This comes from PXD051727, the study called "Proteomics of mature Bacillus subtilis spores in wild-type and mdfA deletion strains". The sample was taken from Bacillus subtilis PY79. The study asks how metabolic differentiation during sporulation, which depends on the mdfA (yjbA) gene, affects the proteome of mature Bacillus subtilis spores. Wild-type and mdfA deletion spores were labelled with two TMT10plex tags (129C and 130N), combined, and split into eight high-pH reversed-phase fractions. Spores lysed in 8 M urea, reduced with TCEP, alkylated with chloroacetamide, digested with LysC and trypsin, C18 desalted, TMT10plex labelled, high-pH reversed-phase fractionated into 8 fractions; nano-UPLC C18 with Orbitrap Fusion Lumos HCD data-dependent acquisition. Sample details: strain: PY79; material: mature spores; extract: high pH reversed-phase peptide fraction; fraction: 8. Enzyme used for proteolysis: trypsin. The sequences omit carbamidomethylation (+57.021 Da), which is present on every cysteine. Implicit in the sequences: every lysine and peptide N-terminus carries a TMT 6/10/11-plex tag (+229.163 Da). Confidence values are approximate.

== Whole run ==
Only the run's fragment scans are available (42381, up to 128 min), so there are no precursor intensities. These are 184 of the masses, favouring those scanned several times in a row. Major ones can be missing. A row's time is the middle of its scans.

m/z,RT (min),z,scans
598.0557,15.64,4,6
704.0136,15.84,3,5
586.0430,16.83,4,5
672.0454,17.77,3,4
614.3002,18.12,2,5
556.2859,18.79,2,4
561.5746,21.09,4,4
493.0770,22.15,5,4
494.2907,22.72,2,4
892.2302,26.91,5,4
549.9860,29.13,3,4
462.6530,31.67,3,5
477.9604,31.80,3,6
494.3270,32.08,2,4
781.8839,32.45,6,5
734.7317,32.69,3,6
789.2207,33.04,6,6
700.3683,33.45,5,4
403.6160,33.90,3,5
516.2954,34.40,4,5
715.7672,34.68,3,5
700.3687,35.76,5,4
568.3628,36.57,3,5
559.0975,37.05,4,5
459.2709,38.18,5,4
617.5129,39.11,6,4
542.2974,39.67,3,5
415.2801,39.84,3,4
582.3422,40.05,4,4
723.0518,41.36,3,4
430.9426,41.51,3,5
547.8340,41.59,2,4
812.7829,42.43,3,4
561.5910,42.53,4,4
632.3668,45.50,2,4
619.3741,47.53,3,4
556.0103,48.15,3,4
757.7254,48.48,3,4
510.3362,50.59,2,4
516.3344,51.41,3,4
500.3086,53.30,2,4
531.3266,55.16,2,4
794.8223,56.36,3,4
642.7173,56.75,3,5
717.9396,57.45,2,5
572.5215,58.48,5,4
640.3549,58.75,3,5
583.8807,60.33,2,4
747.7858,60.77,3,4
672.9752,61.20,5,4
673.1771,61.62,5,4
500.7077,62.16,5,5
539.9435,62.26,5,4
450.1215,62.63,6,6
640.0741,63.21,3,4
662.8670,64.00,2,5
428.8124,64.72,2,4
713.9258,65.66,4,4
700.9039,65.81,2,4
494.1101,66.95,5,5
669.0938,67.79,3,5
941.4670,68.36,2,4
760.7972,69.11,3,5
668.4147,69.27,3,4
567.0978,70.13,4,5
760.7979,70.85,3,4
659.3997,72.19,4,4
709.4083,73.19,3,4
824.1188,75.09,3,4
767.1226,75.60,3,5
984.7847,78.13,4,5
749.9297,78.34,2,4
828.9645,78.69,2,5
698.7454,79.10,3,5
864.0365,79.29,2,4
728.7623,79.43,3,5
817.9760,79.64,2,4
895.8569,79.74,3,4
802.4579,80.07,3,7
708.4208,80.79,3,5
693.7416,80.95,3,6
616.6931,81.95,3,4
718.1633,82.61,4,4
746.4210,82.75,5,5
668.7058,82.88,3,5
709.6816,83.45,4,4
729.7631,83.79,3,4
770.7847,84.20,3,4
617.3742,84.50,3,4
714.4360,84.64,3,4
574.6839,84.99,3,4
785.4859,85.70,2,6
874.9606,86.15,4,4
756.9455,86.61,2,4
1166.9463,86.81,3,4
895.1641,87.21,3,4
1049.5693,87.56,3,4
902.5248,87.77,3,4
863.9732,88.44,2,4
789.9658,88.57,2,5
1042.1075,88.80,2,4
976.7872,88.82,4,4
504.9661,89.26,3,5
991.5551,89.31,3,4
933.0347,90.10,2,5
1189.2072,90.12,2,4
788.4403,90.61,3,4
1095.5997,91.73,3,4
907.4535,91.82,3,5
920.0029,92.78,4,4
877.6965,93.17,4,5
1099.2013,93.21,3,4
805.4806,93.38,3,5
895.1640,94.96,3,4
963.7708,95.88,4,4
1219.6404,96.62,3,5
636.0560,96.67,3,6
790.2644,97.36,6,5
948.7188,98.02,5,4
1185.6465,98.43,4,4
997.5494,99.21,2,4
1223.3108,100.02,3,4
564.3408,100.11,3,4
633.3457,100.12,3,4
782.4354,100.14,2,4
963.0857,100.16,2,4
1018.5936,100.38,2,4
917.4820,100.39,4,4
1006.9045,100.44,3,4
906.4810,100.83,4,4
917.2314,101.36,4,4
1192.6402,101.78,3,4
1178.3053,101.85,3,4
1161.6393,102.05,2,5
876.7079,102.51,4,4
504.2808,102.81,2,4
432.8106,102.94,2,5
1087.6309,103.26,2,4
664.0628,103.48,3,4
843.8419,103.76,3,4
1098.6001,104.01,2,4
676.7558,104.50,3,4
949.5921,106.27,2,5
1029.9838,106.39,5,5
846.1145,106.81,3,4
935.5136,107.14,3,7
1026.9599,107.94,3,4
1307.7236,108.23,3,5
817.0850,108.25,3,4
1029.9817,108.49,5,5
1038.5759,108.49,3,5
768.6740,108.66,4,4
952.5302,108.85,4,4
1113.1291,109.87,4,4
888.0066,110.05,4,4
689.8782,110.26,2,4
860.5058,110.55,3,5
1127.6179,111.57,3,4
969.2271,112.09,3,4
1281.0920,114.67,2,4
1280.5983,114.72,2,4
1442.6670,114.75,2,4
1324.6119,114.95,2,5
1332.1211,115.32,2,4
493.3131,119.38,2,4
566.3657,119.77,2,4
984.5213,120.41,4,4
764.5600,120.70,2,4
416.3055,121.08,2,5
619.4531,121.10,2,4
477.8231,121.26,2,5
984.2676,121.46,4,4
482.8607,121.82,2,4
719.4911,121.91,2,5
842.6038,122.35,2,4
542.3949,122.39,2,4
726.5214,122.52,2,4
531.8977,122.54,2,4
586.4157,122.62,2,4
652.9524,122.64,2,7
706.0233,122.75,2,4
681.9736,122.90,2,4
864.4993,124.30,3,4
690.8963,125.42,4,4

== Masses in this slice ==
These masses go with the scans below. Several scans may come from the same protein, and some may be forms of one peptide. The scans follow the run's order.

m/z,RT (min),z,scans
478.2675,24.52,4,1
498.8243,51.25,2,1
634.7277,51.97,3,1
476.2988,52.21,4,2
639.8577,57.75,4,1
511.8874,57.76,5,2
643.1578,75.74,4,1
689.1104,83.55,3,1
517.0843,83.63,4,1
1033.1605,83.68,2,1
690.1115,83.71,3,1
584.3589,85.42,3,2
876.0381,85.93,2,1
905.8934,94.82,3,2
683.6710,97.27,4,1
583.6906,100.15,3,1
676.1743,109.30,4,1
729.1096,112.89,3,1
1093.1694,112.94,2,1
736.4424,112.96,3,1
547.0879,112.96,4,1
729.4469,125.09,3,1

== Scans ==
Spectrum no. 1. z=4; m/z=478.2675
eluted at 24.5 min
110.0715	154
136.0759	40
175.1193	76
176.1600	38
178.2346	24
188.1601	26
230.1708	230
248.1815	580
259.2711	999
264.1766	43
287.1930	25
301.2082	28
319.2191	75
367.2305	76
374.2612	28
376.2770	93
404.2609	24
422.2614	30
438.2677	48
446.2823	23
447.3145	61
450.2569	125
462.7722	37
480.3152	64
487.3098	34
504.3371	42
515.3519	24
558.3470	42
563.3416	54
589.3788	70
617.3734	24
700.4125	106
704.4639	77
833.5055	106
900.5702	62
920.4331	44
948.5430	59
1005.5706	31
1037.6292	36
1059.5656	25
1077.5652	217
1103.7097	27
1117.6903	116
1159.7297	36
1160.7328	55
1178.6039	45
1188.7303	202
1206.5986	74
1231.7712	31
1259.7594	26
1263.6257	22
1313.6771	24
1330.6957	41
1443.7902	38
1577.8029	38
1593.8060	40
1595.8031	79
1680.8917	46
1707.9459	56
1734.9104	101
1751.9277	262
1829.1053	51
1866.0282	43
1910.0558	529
Assignment: GYLNREDETAKR
Confidence: confident, 99%
Annotated peaks: 136.08 = imm(Y) | 175.12 = y1 | 230.17 = tag ion | 287.19 = b1 | 422.26 = a2 | 450.26 = b2 | 515.35 = y2-17 | 563.34 = b3 | 704.46 = y4 | 833.51 = y5 | 948.54 = y6 | 1059.57 = y7-18 | 1077.57 = b7 | 1178.60 = a8 | 1206.60 = b8 | 1330.70 = y9-17 | 1443.79 = y10-17 | 1910.06 = precursor

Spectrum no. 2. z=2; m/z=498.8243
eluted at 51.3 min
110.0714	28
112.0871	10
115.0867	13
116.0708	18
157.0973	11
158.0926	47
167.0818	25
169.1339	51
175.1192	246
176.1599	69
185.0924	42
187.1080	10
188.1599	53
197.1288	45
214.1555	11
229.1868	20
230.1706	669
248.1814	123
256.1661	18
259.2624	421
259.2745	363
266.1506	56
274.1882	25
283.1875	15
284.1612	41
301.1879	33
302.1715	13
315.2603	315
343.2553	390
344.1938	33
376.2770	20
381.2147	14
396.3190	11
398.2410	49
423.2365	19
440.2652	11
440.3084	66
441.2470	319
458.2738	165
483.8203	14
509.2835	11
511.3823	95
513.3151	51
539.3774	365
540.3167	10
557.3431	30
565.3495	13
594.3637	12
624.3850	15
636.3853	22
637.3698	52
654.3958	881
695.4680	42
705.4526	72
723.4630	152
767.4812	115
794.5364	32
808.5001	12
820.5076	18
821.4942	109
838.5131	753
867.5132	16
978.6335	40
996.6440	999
Assignment: LPVPSVR
Confidence: confident, 99%
Annotated peaks: 112.09 = imm(R-17) | 157.10 = int(PS-28) | 158.09 = y1-17 | 167.08 = int(PS-18) | 169.13 = int(PV-28) | 175.12 = y1 | 185.09 = int(PS) | 187.11 = int(SV) | 197.13 = int(PV) | 230.17 = tag ion | 266.15 = int(VPS-18) | 274.19 = y2 | 284.16 = int(VPS) | 315.26 = a1 | 343.26 = b1 | 344.19 = y3-17 | 381.21 = int(PVPS) | 440.27 = y4-18 | 440.31 = b2 | 441.25 = y4-17 | 458.27 = y4 | 511.38 = a3 | 539.38 = b3 | 540.32 = y5-17 | 557.34 = y5 | 636.39 = y6-18 | 637.37 = y6-17 | 654.40 = y6 | 695.47 = a5 | 705.45 = b5-18 | 723.46 = b5 | 996.64 = precursor

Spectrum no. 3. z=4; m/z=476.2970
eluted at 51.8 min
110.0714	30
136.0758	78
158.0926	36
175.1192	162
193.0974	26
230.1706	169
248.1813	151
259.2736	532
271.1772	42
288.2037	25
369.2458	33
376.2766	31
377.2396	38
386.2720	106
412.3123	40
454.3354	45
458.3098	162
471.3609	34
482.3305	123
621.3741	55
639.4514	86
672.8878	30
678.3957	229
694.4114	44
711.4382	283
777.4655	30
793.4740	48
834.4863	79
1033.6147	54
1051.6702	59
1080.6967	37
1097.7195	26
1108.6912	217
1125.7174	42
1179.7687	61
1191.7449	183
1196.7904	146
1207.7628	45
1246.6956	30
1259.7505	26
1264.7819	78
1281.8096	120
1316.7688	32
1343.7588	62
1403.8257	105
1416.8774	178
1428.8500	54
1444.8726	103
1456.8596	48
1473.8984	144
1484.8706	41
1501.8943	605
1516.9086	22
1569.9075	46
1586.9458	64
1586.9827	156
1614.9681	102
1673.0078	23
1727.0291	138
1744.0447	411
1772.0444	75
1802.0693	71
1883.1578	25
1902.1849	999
Assignment: RIPDKGVGYGILR
Confidence: confident, 99%
Annotated peaks: 136.08 = imm(Y) | 158.09 = y1-17 | 175.12 = y1 | 230.17 = tag ion | 271.18 = y2-17 | 288.20 = y2 | 386.27 = b1 | 458.31 = y4 | 471.36 = a2 | 482.33 = b2-17 | 621.37 = y5 | 678.40 = y6 | 694.41 = b4-17 | 711.44 = b4 | 777.47 = y7 | 834.49 = y8 | 1051.67 = b5-17 | 1097.72 = a6 | 1108.69 = b6-17 | 1125.72 = b6 | 1191.74 = y9 | 1207.76 = b7-17 | 1264.78 = b8-17 | 1281.81 = b8 | 1403.83 = y11 | 1416.88 = a9 | 1444.87 = b9 | 1473.90 = a10 | 1484.87 = b10-17 | 1501.89 = b10 | 1516.91 = y12 | 1586.98 = a11 | 1614.97 = b11 | 1902.18 = precursor

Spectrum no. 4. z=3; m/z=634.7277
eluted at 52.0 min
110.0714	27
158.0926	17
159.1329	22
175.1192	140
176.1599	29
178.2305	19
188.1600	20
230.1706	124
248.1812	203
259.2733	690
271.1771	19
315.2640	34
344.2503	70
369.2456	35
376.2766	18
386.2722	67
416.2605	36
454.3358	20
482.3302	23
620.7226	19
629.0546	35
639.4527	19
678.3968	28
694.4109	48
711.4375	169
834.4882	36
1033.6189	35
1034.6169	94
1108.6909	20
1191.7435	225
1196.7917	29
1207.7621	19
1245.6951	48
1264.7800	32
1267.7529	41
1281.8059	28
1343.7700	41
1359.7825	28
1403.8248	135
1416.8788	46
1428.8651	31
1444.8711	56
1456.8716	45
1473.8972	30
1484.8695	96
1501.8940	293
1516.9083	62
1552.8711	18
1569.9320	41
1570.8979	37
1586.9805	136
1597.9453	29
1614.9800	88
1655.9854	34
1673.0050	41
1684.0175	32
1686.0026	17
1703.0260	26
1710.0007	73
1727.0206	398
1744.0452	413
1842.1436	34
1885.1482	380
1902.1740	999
Same neutral mass as scan 3, at another charge and at about the same time. Recurring here: scan 3's b10, b11, y1, y6, y8, y9, y11 and y12.
Assignment: RIPDKGVGYGILR
Confidence: confident, 99%
Annotated peaks: 158.09 = y1-17 | 175.12 = y1 | 230.17 = tag ion | 271.18 = y2-17 | 386.27 = b1 | 482.33 = b2-17 | 629.05 = precursor-17(3+) | 678.40 = y6 | 694.41 = b4-17 | 711.44 = b4 | 834.49 = y8 | 1108.69 = b6-17 | 1191.74 = y9 | 1207.76 = b7-17 | 1264.78 = b8-17 | 1281.81 = b8 | 1403.82 = y11 | 1416.88 = a9 | 1444.87 = b9 | 1473.90 = a10 | 1484.87 = b10-17 | 1501.89 = b10 | 1516.91 = y12 | 1586.98 = a11 | 1597.95 = b11-17 | 1614.98 = b11 | 1902.17 = precursor

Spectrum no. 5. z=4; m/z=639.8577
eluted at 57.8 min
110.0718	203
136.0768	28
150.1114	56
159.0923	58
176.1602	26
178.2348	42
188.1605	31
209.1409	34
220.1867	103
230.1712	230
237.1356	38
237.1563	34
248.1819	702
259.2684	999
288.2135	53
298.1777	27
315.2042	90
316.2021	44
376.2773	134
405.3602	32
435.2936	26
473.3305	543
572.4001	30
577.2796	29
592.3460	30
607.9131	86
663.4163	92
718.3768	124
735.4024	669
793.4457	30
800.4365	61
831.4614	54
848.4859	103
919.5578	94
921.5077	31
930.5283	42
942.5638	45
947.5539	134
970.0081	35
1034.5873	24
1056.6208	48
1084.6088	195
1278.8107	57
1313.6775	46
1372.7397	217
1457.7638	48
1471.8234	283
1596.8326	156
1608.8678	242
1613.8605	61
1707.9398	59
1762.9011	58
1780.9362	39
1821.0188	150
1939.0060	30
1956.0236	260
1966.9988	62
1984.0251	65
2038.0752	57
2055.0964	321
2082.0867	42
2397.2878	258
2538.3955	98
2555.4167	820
Assignment: SRFDLVHVCNRPSWVPK picked at isotope +1
Confidence: confident, 99%
Annotated peaks: 110.07 = imm(H) | 159.09 = imm(W) | 209.14 = int(VH-28) | 230.17 = tag ion | 237.14 = int(VH) | 237.16 = b2(2+) | 376.28 = y1 | 473.33 = y2 | 572.40 = y3 | 592.35 = b8(2+) | 718.38 = b4-17 | 735.40 = b4 | 831.46 = b5-17 | 848.49 = b5 | 919.56 = a6 | 930.53 = b6-17 | 942.56 = y6 | 947.55 = b6 | 1056.62 = a7 | 1084.61 = b7 | 1372.74 = y9 | 1457.76 = b10 | 1471.82 = y10 | 1596.83 = b11-17 | 1608.87 = y11 | 1613.86 = b11 | 1707.94 = y12 | 1821.02 = y13 | 1956.02 = a14 | 1967.00 = b14-17 | 1984.03 = b14 | 2555.42 = precursor

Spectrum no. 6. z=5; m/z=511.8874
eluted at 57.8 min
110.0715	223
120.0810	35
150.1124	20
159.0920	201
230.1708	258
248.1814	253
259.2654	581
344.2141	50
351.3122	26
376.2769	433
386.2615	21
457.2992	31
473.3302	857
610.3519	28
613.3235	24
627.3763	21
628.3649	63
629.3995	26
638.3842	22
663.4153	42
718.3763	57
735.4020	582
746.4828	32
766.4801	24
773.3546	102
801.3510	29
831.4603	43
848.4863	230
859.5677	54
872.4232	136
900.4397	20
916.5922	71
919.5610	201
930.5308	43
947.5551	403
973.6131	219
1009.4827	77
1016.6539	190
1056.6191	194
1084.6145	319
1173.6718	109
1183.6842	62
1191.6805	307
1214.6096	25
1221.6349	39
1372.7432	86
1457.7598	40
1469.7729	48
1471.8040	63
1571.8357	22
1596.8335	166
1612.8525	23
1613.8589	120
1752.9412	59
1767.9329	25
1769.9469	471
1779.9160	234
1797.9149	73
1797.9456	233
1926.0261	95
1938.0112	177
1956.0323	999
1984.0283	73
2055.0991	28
Assignment: SRFDLVHVCNRPSWVPK
Confidence: confident, 99%
Annotated peaks: 110.07 = imm(H) | 120.08 = imm(F) | 159.09 = imm(W) | 230.17 = tag ion | 376.28 = y1 | 473.33 = y2 | 718.38 = b4-17 | 735.40 = b4 | 831.46 = b5-17 | 848.49 = b5 | 919.56 = a6 | 930.53 = b6-17 | 947.56 = b6 | 1056.62 = a7 | 1084.61 = b7 | 1183.68 = b8 | 1372.74 = y9 | 1457.76 = b10 | 1471.80 = y10 | 1596.83 = b11-17 | 1613.86 = b11 | 1769.95 = a13 | 1797.95 = b13 | 1956.03 = a14 | 1984.03 = b14

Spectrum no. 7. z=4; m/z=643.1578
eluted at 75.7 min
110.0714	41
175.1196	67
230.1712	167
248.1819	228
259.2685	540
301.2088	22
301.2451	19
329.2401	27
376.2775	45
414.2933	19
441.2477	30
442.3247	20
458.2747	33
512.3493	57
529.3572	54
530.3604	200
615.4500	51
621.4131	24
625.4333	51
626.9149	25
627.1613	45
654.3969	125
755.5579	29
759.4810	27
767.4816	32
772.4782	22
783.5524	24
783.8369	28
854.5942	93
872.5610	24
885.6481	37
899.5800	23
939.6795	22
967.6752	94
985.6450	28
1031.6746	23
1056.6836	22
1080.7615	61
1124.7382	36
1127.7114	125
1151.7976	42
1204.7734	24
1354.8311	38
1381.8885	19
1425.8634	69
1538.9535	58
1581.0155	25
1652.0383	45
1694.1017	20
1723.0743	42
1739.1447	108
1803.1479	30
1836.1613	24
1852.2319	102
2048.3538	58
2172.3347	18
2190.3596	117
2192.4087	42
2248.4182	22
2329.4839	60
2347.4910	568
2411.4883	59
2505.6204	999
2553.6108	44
Compared with scan 2, this peptide measures about 1572.97 Da heavier. Shared peaks include scan 2's y1, y4 and y6.
Assignment: M(ox)KIALIATEKLPVPSVR
Confidence: confident, 99%
Annotated peaks: 175.12 = y1 | 230.17 = tag ion | 441.25 = y4-17 | 458.27 = y4 | 627.16 = precursor-64(4+) | 654.40 = y6 | 767.48 = y7 | 783.55 = b3-64 | 854.59 = b4-64 | 967.68 = b5-64 | 1031.67 = b5 | 1056.68 = b13(2+) | 1080.76 = b6-64 | 1124.74 = y8 | 1151.80 = b7-64 | 1354.83 = y10 | 1381.89 = b9-64 | 1425.86 = y11 | 1538.95 = y12 | 1652.04 = y13 | 1723.07 = y14 | 1739.14 = b10-64 | 1803.15 = b10 | 1836.16 = y15 | 1852.23 = b11-64 | 2048.35 = b13-64

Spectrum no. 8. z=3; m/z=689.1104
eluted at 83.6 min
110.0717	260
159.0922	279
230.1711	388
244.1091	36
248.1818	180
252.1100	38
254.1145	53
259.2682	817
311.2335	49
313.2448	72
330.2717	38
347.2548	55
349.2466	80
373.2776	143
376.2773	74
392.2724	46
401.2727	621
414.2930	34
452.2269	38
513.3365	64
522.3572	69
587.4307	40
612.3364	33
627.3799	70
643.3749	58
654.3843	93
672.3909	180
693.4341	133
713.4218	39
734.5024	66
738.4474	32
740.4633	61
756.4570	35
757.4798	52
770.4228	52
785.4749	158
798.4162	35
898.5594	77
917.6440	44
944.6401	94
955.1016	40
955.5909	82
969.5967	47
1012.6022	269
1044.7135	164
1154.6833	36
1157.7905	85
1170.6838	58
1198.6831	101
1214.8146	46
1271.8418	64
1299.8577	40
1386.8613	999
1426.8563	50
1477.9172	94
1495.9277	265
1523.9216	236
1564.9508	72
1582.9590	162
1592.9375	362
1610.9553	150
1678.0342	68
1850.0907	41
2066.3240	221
Assignment: IALIATEKLPVPSVR
Confidence: tentative, 60%
Runners-up: anything else - tentative, 40%
Annotated peaks: 230.17 = tag ion | 414.29 = b2 | 654.38 = y6 | 713.42 = y11(2+)

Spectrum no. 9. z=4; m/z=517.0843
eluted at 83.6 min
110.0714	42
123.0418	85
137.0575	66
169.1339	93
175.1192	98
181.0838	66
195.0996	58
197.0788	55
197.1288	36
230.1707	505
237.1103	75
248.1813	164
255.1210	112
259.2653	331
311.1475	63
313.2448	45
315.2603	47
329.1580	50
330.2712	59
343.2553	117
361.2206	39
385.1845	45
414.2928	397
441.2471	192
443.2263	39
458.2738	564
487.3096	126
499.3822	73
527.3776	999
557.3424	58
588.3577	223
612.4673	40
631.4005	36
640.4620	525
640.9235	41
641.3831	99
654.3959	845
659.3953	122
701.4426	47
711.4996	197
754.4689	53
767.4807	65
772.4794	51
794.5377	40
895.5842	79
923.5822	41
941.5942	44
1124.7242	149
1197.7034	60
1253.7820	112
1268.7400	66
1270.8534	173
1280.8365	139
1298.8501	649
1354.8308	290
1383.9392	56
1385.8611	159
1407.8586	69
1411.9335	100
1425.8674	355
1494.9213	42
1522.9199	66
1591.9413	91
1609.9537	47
Relative to scan 2, this peptide measures about 1068.67 Da heavier. Recurring here: that scan's b1, y1, y4, y5 and y6.
Assignment: IALIATEKLPVPSVR
Confidence: confident, 99%
Annotated peaks: 169.13 = int(PV-28) | 175.12 = y1 | 197.13 = int(PV) | 230.17 = tag ion | 315.26 = a1 | 343.26 = b1 | 361.22 = y3 | 414.29 = b2 | 441.25 = y4-17 | 458.27 = y4 | 487.31 = int(EK) | 499.38 = a3 | 527.38 = b3 | 557.34 = y5 | 588.36 = int(TEK) | 612.47 = a4 | 640.46 = b4 | 640.92 = b8-18(2+) | 654.40 = y6 | 659.40 = int(ATEK) | 701.44 = int(TEKL) | 711.50 = b5 | 767.48 = y7 | 794.54 = b6-18 | 923.58 = b7-18 | 941.59 = b7 | 1253.78 = y9 | 1270.85 = a8 | 1280.84 = b8-18 | 1298.85 = b8 | 1354.83 = y10 | 1383.94 = a9 | 1407.86 = y11-18 | 1411.93 = b9 | 1425.87 = y11

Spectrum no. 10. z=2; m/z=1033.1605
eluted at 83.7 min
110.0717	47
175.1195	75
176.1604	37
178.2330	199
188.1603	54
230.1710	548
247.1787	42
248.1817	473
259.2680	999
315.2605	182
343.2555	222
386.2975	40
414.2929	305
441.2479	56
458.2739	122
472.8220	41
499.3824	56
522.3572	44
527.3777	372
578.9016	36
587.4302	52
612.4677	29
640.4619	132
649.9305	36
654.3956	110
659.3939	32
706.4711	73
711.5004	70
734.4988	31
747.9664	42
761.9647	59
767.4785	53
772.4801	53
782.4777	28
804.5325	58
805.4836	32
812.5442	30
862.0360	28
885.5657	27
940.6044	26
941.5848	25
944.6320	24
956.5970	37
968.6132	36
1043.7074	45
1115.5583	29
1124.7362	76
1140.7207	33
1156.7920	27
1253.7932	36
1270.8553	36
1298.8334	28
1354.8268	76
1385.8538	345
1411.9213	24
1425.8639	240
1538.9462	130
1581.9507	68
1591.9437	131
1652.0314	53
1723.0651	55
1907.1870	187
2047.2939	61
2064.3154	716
Same neutral mass as scan 9, at another charge and at about the same time. Recurring here: that scan's b9, y1, y4, y6, y7, y9, y10 and y11.
Assignment: IALIATEKLPVPSVR
Confidence: confident, 99%
Annotated peaks: 175.12 = y1 | 230.17 = tag ion | 315.26 = a1 | 343.26 = b1 | 386.30 = a2 | 414.29 = b2 | 441.25 = y4-17 | 458.27 = y4 | 499.38 = a3 | 527.38 = b3 | 612.47 = a4 | 640.46 = b4 | 649.93 = b8(2+) | 654.40 = y6 | 659.39 = int(ATEK) | 706.47 = b9(2+) | 711.50 = b5 | 767.48 = y7 | 804.53 = b11(2+) | 812.54 = b6 | 862.04 = y14(2+) | 941.58 = b7 | 1124.74 = y8 | 1253.79 = y9 | 1270.86 = a8 | 1298.83 = b8 | 1354.83 = y10 | 1411.92 = b9 | 1425.86 = y11 | 1538.95 = y12 | 1652.03 = y13 | 1723.07 = y14

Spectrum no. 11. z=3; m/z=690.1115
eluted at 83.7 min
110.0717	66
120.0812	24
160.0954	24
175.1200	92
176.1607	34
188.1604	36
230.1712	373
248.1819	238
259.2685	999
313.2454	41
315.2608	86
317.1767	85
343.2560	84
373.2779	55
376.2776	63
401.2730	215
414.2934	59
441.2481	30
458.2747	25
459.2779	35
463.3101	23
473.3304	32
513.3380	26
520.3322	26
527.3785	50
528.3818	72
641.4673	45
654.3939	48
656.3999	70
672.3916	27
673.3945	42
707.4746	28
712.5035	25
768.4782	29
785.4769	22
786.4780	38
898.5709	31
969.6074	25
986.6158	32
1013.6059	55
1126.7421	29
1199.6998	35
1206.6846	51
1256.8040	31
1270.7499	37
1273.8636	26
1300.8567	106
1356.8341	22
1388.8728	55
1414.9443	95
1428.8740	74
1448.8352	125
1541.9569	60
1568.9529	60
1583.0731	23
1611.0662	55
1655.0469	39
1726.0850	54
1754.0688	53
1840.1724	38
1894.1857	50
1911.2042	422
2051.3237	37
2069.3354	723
Assignment: IALIATEKLPVPSVR picked at isotope +3
Confidence: leaning, 70%
Runners-up: anything else - doubtful, 30%
Annotated peaks: 175.12 = y1 | 230.17 = tag ion | 315.26 = a1 | 343.26 = b1 | 414.29 = b2 | 441.25 = y4-17 | 458.27 = y4 | 527.38 = b3 | 528.38 = b3+i | 654.39 = y6

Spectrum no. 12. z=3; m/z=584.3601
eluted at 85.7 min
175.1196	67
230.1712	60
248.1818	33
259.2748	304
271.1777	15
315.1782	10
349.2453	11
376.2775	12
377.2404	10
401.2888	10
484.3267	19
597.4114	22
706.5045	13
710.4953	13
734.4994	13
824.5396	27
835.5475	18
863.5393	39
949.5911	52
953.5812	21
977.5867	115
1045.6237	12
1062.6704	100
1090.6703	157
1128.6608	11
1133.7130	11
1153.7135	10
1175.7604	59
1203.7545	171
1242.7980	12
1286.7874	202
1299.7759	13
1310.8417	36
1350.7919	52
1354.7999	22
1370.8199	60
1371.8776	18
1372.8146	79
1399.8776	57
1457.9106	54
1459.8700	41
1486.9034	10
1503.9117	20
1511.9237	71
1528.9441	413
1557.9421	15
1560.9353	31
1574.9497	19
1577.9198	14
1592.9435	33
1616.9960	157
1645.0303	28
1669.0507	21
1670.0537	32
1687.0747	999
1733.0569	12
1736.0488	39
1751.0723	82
Assignment: FKENLLM(ox)LIR
Confidence: confident, 99%
Annotated peaks: 175.12 = y1 | 230.17 = tag ion | 271.18 = y2-17 | 349.25 = a1 | 377.24 = b1 | 401.29 = y3 | 484.33 = y4-64 | 597.41 = y5-64 | 706.50 = a2 | 710.50 = y6-64 | 734.50 = b2 | 824.54 = y7-64 | 835.55 = a3 | 863.54 = b3 | 949.59 = a4 | 953.58 = y8-64 | 977.59 = b4 | 1062.67 = a5 | 1090.67 = b5 | 1175.76 = a6 | 1203.75 = b6 | 1286.79 = b7-64 | 1310.84 = y9-64 | 1350.79 = b7 | 1399.88 = b8-64 | 1751.07 = precursor

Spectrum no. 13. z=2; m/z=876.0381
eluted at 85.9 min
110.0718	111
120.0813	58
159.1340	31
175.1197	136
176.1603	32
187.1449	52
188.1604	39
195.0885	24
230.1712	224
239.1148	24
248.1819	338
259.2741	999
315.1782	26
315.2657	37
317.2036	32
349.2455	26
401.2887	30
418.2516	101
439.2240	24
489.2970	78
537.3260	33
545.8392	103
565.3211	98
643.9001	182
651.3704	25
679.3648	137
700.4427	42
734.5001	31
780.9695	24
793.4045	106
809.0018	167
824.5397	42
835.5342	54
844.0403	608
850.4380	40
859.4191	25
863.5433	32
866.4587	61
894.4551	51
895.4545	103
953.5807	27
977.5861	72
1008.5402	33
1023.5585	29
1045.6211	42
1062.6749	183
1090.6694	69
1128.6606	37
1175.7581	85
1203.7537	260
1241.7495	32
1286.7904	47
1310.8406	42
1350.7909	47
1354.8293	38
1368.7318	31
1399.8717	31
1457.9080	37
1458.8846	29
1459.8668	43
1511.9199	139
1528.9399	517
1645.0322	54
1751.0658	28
Same neutral mass as scan 12, at another charge and at about the same time. Recurring here: scan 12's b2, b3, b4, b5, b6, b7, y1 and y3.
Assignment: FKENLLM(ox)LIR
Confidence: fairly confident, 90%
Annotated peaks: 120.08 = imm(F) | 175.12 = y1 | 230.17 = tag ion | 349.25 = a1 | 401.29 = y3 | 537.33 = b5-17(2+) | 545.84 = b5(2+) | 734.50 = b2 | 824.54 = y7-64 | 844.04 = precursor-64(2+) | 863.54 = b3 | 953.58 = y8-64 | 977.59 = b4 | 1062.67 = a5 | 1090.67 = b5 | 1175.76 = a6 | 1203.75 = b6 | 1286.79 = b7-64 | 1310.84 = y9-64 | 1350.79 = b7 | 1399.87 = b8-64 | 1751.07 = precursor

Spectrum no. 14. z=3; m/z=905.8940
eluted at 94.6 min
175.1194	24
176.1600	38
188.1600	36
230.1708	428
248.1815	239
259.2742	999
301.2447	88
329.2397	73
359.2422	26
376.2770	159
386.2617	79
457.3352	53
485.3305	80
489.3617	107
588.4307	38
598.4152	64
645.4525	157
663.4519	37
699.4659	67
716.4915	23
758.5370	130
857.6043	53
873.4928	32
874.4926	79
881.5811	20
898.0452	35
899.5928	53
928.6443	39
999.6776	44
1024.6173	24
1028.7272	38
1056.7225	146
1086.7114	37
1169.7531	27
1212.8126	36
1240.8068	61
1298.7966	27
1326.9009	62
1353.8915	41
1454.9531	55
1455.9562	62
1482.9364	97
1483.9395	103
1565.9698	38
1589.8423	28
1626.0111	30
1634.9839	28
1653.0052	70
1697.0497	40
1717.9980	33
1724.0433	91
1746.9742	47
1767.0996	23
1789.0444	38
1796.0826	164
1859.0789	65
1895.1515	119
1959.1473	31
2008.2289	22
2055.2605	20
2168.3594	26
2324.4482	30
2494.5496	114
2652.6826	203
Assignment: VGVLTKPSLEM(ox)SAAVLGVLK
Confidence: confident, 99%
Annotated peaks: 230.17 = tag ion | 301.24 = a1 | 329.24 = b1 | 376.28 = y1 | 386.26 = b2 | 457.34 = a3 | 485.33 = b3 | 489.36 = y2 | 588.43 = y3 | 598.42 = b4 | 645.45 = y4 | 699.47 = b5 | 758.54 = y5 | 857.60 = y6 | 928.64 = y7 | 999.68 = y8 | 1028.73 = a6 | 1056.72 = b6 | 1086.71 = y9 | 1169.75 = y10-64 | 1212.81 = a8 | 1240.81 = b8 | 1298.80 = y11-64 | 1353.89 = b9 | 1482.94 = b10 | 1483.94 = b10+i | 1565.97 = b11-64 | 1653.01 = b12-64 | 1724.04 = b13-64 | 1859.08 = b14

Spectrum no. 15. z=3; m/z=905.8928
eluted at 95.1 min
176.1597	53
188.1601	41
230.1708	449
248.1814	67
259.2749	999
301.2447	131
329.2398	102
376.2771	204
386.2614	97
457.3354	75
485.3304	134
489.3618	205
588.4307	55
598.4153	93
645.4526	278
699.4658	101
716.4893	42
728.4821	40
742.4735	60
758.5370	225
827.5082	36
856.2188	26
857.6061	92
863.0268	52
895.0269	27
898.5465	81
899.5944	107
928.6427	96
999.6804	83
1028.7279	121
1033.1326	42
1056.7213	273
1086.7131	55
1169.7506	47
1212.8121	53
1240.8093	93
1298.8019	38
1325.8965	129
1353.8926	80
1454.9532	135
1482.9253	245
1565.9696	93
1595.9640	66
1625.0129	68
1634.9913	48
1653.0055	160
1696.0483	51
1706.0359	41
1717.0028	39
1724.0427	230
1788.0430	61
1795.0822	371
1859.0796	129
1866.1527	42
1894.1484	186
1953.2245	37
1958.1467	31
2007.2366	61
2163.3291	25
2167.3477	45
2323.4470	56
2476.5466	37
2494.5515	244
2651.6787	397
Same precursor as scan 14. The peaks in common include that scan's y2, y3, y4, y5, y6, y7, y8 and y9.
Assignment: VGVLTKPSLEM(ox)SAAVLGVLK
Confidence: confident, 99%
Annotated peaks: 230.17 = tag ion | 301.24 = a1 | 329.24 = b1 | 376.28 = y1 | 386.26 = b2 | 457.34 = a3 | 485.33 = b3 | 489.36 = y2 | 588.43 = y3 | 598.42 = b4 | 645.45 = y4 | 699.47 = b5 | 758.54 = y5 | 857.61 = y6 | 928.64 = y7 | 999.68 = y8 | 1028.73 = a6 | 1056.72 = b6 | 1086.71 = y9 | 1169.75 = y10-64 | 1212.81 = a8 | 1240.81 = b8 | 1298.80 = y11-64 | 1325.90 = a9 | 1353.89 = b9 | 1482.93 = b10 | 1565.97 = b11-64 | 1595.96 = y14-64 | 1653.01 = b12-64 | 1717.00 = b12 | 1724.04 = b13-64 | 1788.04 = b13 | 1795.08 = b14-64 | 1859.08 = b14 | 1894.15 = b15-64 | 1953.22 = y15-64 | 1958.15 = b15 | 2007.24 = b16-64 | 2163.33 = b18-64 | 2167.35 = y17-64 | 2323.45 = y19-64

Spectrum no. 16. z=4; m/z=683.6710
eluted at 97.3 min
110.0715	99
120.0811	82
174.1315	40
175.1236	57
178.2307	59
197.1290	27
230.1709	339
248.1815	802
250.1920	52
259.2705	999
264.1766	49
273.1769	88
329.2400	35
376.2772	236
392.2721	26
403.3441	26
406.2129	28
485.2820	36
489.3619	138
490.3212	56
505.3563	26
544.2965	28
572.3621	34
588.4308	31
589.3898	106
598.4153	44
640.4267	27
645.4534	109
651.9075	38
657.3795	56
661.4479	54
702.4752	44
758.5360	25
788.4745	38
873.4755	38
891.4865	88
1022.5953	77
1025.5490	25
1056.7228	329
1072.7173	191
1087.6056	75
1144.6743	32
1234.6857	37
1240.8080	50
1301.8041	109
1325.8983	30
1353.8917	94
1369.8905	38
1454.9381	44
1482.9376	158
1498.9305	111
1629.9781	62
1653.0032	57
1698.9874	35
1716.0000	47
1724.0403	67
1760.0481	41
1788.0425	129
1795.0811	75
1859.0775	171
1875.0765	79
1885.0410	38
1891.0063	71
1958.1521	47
Assignment: no peptide assigned

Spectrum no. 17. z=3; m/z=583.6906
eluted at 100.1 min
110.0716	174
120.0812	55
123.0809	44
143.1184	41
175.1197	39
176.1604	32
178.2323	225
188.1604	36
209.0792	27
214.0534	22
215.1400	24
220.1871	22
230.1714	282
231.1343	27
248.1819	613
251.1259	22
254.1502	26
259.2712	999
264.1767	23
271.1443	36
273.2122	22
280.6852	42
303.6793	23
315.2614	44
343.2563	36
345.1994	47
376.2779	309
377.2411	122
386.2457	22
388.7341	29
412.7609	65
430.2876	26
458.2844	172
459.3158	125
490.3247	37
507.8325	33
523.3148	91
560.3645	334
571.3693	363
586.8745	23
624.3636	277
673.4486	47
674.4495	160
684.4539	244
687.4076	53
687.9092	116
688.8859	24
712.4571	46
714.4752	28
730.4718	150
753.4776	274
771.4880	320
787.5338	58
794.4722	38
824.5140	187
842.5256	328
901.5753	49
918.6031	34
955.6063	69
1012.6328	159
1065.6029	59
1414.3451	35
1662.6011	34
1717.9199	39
Assignment: DILLSALGLTM(ox)K
Confidence: confident, 99%
Annotated peaks: 230.17 = tag ion | 303.68 = y3-18(2+) | 345.20 = b1 | 376.28 = y1 | 388.73 = y5-18(2+) | 430.29 = a2 | 458.28 = b2 | 459.32 = y2-64 | 523.31 = y2 | 560.36 = y3-64 | 571.37 = b3 | 624.36 = y3 | 673.45 = y4-64 | 684.45 = b4 | 730.47 = y5-64 | 753.48 = b5-18 | 771.49 = b5 | 794.47 = y5 | 824.51 = b6-18 | 842.53 = b6 | 955.61 = b7 | 1012.63 = b8

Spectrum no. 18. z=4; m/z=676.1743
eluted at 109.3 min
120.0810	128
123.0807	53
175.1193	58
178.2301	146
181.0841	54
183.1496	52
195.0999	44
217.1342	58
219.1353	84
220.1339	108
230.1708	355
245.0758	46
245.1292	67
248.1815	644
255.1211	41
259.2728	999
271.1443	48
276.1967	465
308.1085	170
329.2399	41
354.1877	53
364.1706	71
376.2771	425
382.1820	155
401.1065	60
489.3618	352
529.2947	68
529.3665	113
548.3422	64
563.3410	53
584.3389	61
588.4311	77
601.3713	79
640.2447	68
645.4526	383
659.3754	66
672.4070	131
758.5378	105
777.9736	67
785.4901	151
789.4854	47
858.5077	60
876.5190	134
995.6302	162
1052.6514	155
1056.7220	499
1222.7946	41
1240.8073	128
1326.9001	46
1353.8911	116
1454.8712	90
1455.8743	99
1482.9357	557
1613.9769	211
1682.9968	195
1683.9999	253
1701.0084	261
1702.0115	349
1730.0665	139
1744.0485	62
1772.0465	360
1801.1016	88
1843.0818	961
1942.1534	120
Assignment: VGVLTKPSLEMSAAVLGVLK picked at isotope +2
Confidence: confident, 99%
Annotated peaks: 230.17 = tag ion | 329.24 = b1 | 376.28 = y1 | 489.36 = y2 | 588.43 = y3 | 645.45 = y4 | 758.54 = y5 | 1056.72 = b6 | 1222.79 = b8-18 | 1240.81 = b8 | 1353.89 = b9 | 1482.94 = b10 | 1613.98 = b11 | 1683.00 = b12-18 | 1684.00 = b12-18+i | 1701.01 = b12 | 1702.01 = b12+i | 1744.05 = a13 | 1772.05 = b13 | 1843.08 = b14 | 1942.15 = b15

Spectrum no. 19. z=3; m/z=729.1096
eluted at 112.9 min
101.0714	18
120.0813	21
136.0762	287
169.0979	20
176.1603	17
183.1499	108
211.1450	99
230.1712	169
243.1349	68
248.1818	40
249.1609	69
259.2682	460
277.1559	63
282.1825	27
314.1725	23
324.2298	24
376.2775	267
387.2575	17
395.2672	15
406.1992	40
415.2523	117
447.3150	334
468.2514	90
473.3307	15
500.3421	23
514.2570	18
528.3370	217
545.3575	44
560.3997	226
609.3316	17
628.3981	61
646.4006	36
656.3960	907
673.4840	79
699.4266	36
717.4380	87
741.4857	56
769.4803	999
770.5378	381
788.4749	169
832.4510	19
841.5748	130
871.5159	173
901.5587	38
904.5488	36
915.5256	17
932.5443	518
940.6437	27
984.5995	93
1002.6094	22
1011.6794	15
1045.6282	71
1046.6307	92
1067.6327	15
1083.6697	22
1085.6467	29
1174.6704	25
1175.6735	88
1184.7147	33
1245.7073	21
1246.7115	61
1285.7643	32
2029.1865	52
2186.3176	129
Assignment: GGAIQIYLEAVAPLIAK
Confidence: fairly confident, 90%
Annotated peaks: 101.07 = imm(Q) | 136.08 = imm(Y) | 169.10 = int(AP) | 183.15 = int(PL-28) | 211.15 = int(PL) | 230.17 = tag ion | 243.13 = int(LE) | 249.16 = int(IY-28) | 277.16 = int(IY) | 282.18 = int(APL) | 314.17 = int(LEA) | 324.23 = int(PLI) | 376.28 = y1 | 387.26 = a3 | 395.27 = int(APLI) | 406.20 = int(YLE) | 415.25 = b3 | 447.32 = y2 | 500.34 = a4 | 528.34 = b4 | 560.40 = y3 | 628.40 = a5 | 656.40 = b5 | 673.48 = y4 | 741.49 = a6 | 769.48 = b6 | 770.54 = y5 | 841.57 = y6 | 904.55 = a7 | 915.53 = b7-17 | 932.54 = b7 | 940.64 = y7 | 1011.68 = y8 | 1045.63 = b8 | 1046.63 = b8+i | 1174.67 = b9 | 1245.71 = b10

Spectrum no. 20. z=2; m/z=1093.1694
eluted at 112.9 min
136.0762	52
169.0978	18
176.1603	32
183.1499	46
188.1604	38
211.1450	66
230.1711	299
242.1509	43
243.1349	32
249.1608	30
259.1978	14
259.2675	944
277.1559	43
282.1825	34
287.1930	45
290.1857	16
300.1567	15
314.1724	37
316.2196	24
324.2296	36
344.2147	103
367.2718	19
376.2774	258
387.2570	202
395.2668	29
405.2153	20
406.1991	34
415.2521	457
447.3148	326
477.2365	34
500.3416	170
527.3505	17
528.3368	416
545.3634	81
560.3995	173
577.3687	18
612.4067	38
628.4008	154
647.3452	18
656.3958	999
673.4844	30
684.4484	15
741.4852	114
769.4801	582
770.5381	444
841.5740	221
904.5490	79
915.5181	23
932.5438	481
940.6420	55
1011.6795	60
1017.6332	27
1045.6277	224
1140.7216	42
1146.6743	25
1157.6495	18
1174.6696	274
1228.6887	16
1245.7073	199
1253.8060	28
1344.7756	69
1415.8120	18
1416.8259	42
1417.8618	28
Same neutral mass as scan 19, at another charge and at about the same time. Recurring here: scan 19's y1, y2, y3, y4, y5, y6, y7 and y8.
Assignment: GGAIQIYLEAVAPLIAK
Confidence: confident, 99%
Annotated peaks: 136.08 = imm(Y) | 169.10 = int(AP) | 183.15 = int(PL-28) | 211.15 = int(PL) | 230.17 = tag ion | 242.15 = int(IQ) | 243.13 = int(LE) | 249.16 = int(IY-28) | 259.20 = a1 | 277.16 = int(IY) | 282.18 = int(APL) | 287.19 = b1 | 300.16 = int(EAV) | 314.17 = int(LEA) | 316.22 = a2 | 324.23 = int(PLI) | 344.21 = b2 | 376.28 = y1 | 387.26 = a3 | 395.27 = int(APLI) | 405.22 = int(QIY) | 406.20 = int(YLE) | 415.25 = b3 | 447.31 = y2 | 477.24 = int(YLEA) | 500.34 = a4 | 528.34 = b4 | 560.40 = y3 | 628.40 = a5 | 656.40 = b5 | 673.48 = y4 | 741.49 = a6 | 769.48 = b6 | 770.54 = y5 | 841.57 = y6 | 904.55 = a7 | 915.52 = b7-17 | 932.54 = b7 | 940.64 = y7 | 1011.68 = y8 | 1017.63 = a8 | 1045.63 = b8 | 1140.72 = y9 | 1146.67 = a9 | 1157.65 = b9-17 | 1174.67 = b9 | 1228.69 = b10-17 | 1245.71 = b10 | 1253.81 = y10 | 1344.78 = b11 | 1415.81 = b12

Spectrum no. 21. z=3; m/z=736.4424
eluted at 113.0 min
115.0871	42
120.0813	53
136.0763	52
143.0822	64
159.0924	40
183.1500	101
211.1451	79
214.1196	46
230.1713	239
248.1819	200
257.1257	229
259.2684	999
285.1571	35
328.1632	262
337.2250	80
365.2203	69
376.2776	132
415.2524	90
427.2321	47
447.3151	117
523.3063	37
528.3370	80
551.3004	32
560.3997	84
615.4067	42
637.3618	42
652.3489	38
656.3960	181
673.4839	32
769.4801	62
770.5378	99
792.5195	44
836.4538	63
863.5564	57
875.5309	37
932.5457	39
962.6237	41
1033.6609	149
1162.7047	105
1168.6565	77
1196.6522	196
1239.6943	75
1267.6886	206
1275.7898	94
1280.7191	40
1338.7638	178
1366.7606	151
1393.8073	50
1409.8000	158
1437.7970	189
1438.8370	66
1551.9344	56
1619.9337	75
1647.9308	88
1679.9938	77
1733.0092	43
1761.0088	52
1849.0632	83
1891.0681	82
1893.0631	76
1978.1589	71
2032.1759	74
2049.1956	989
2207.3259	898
Compared with scan 20, this peptide measures about 21.98 Da heavier. The peaks in common include that scan's b5, b6, b7, y1, y2, y3, y4 and y5. Shifted by that mass: that scan's b9 to 1196.65, b10 to 1267.69, b11 to 1366.76, b12 to 1437.80, y9 to 1162.70.
Assignment: GGAIQIYLEAVAPLIAK + a sodium ion in place of a proton (+21.982 Da) (site open)
Confidence: fairly confident, 90%
Annotated peaks: 136.08 = imm(Y) | 230.17 = tag ion | 376.28 = y1 | 415.25 = b3 | 447.32 = y2 | 528.34 = b4 | 560.40 = y3 | 656.40 = b5 | 673.48 = y4 | 769.48 = b6 | 770.54 = y5 | 932.55 = b7 | 1162.70 = y9 | 1168.66 = a9 | 1196.65 = b9 | 1239.69 = a10 | 1267.69 = b10 | 1275.79 = y10 | 1338.76 = a11 | 1366.76 = b11 | 1409.80 = a12 | 1437.80 = b12 | 1551.93 = y12 | 1619.93 = a14 | 1647.93 = b14 | 1679.99 = y13 | 1761.01 = b15 | 2207.33 = precursor

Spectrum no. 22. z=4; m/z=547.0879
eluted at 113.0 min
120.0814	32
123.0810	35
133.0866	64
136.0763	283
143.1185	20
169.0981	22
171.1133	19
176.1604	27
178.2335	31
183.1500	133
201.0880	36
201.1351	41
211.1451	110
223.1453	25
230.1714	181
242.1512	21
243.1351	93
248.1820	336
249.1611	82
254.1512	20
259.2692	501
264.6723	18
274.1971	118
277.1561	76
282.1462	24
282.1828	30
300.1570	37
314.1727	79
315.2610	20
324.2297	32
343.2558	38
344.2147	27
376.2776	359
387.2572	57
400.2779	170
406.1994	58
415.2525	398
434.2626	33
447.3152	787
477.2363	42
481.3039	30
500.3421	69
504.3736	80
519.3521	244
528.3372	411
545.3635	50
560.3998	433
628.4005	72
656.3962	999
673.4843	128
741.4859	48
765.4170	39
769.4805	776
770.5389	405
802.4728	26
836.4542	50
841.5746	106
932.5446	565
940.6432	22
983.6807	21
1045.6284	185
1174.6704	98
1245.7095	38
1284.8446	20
The same neutral mass as scan 20, in a different charge state and at about the same time. Shared peaks include that scan's b10, y1, y2, y3, y4, y5, y6 and y7.
Assignment: GGAIQIYLEAVAPLIAK
Confidence: confident, 99%
Annotated peaks: 136.08 = imm(Y) | 143.12 = int(AV-28) | 169.10 = int(AP) | 171.11 = int(AV) | 183.15 = int(PL-28) | 201.09 = int(EA) | 211.15 = int(PL) | 230.17 = tag ion | 242.15 = int(IQ) | 243.14 = int(LE) | 249.16 = int(IY-28) | 277.16 = int(IY) | 282.15 = int(EAV-18) | 282.18 = int(APL) | 300.16 = int(EAV) | 314.17 = int(LEA) | 324.23 = int(PLI) | 344.21 = b2 | 376.28 = y1 | 387.26 = a3 | 406.20 = int(YLE) | 415.25 = b3 | 447.32 = y2 | 477.24 = int(YLEA) | 500.34 = a4 | 528.34 = b4 | 560.40 = y3 | 628.40 = a5 | 656.40 = b5 | 673.48 = y4 | 741.49 = a6 | 769.48 = b6 | 770.54 = y5 | 841.57 = y6 | 932.54 = b7 | 940.64 = y7 | 1045.63 = b8 | 1174.67 = b9 | 1245.71 = b10

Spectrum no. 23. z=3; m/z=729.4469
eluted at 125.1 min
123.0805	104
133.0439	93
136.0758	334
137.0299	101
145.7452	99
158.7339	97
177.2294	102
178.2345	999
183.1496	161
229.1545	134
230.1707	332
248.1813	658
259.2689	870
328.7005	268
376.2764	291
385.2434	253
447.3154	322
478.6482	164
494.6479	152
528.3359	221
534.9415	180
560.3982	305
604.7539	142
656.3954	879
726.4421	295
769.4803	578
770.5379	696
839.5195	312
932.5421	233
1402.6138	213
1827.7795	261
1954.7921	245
Assignment: GGAIQIYLEAVAPLIAK picked at isotope +1
Confidence: confident, 99%
Annotated peaks: 136.08 = imm(Y) | 230.17 = tag ion | 376.28 = y1 | 447.32 = y2 | 528.34 = b4 | 560.40 = y3 | 656.40 = b5 | 769.48 = b6 | 770.54 = y5 | 932.54 = b7

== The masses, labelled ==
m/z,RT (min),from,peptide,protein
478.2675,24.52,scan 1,GYLNREDETAKR,srfAB (or a close relative)
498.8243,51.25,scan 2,LPVPSVR,cotSA
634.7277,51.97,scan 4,RIPDKGVGYGILR,srfAB
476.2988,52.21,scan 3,RIPDKGVGYGILR,srfAB
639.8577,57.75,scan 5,SRFDLVHVCNRPSWVPK picked at isotope +1,cotSA
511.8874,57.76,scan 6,SRFDLVHVCNRPSWVPK,cotSA
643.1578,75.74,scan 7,M(ox)KIALIATEKLPVPSVR,cotSA
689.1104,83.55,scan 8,IALIATEKLPVPSVR (uncertain),"cotSA, if the peptide is right"
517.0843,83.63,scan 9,IALIATEKLPVPSVR,cotSA
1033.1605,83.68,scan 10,IALIATEKLPVPSVR,cotSA
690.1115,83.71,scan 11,IALIATEKLPVPSVR picked at isotope +3 (uncertain),"cotSA, if the peptide is right"
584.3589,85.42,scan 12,FKENLLM(ox)LIR,srfAB
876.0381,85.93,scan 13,FKENLLM(ox)LIR,srfAB
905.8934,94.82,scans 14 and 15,VGVLTKPSLEM(ox)SAAVLGVLK,srfAB (or a close relative)
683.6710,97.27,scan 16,not assigned,-
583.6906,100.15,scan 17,DILLSALGLTM(ox)K,srfAB
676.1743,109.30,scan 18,VGVLTKPSLEMSAAVLGVLK picked at isotope +2,srfAB (or a close relative)
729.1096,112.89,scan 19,GGAIQIYLEAVAPLIAK,cotSA
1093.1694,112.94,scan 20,GGAIQIYLEAVAPLIAK,cotSA
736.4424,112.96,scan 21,"GGAIQIYLEAVAPLIAK and a sodium ion in place of a proton (+21.982 Da), position not fixed by the fragments",cotSA
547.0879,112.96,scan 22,GGAIQIYLEAVAPLIAK,cotSA
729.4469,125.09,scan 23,GGAIQIYLEAVAPLIAK picked at isotope +1,cotSA

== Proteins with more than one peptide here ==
- Scans 1, 3, 4, 12, 13, 14, 15, 17 and 18: 5 peptides of Surfactin synthase subunit 2 (srfAB, Q04747). These scans cover residues 2594-2613, 2884-2895, 3366-3377, 3438-3450 and 3537-3546 of its 3583 residues. 2 of the peptides could also come from a close relative.
- Scans 2, 5, 6, 7, 9, 10, 19, 20, 21, 22 and 23: 5 peptides of Spore coat protein SA (cotSA, P46915). These scans cover residues 1-34 and 78-94 of its 377 residues. Scans 8 and 11 may belong here too.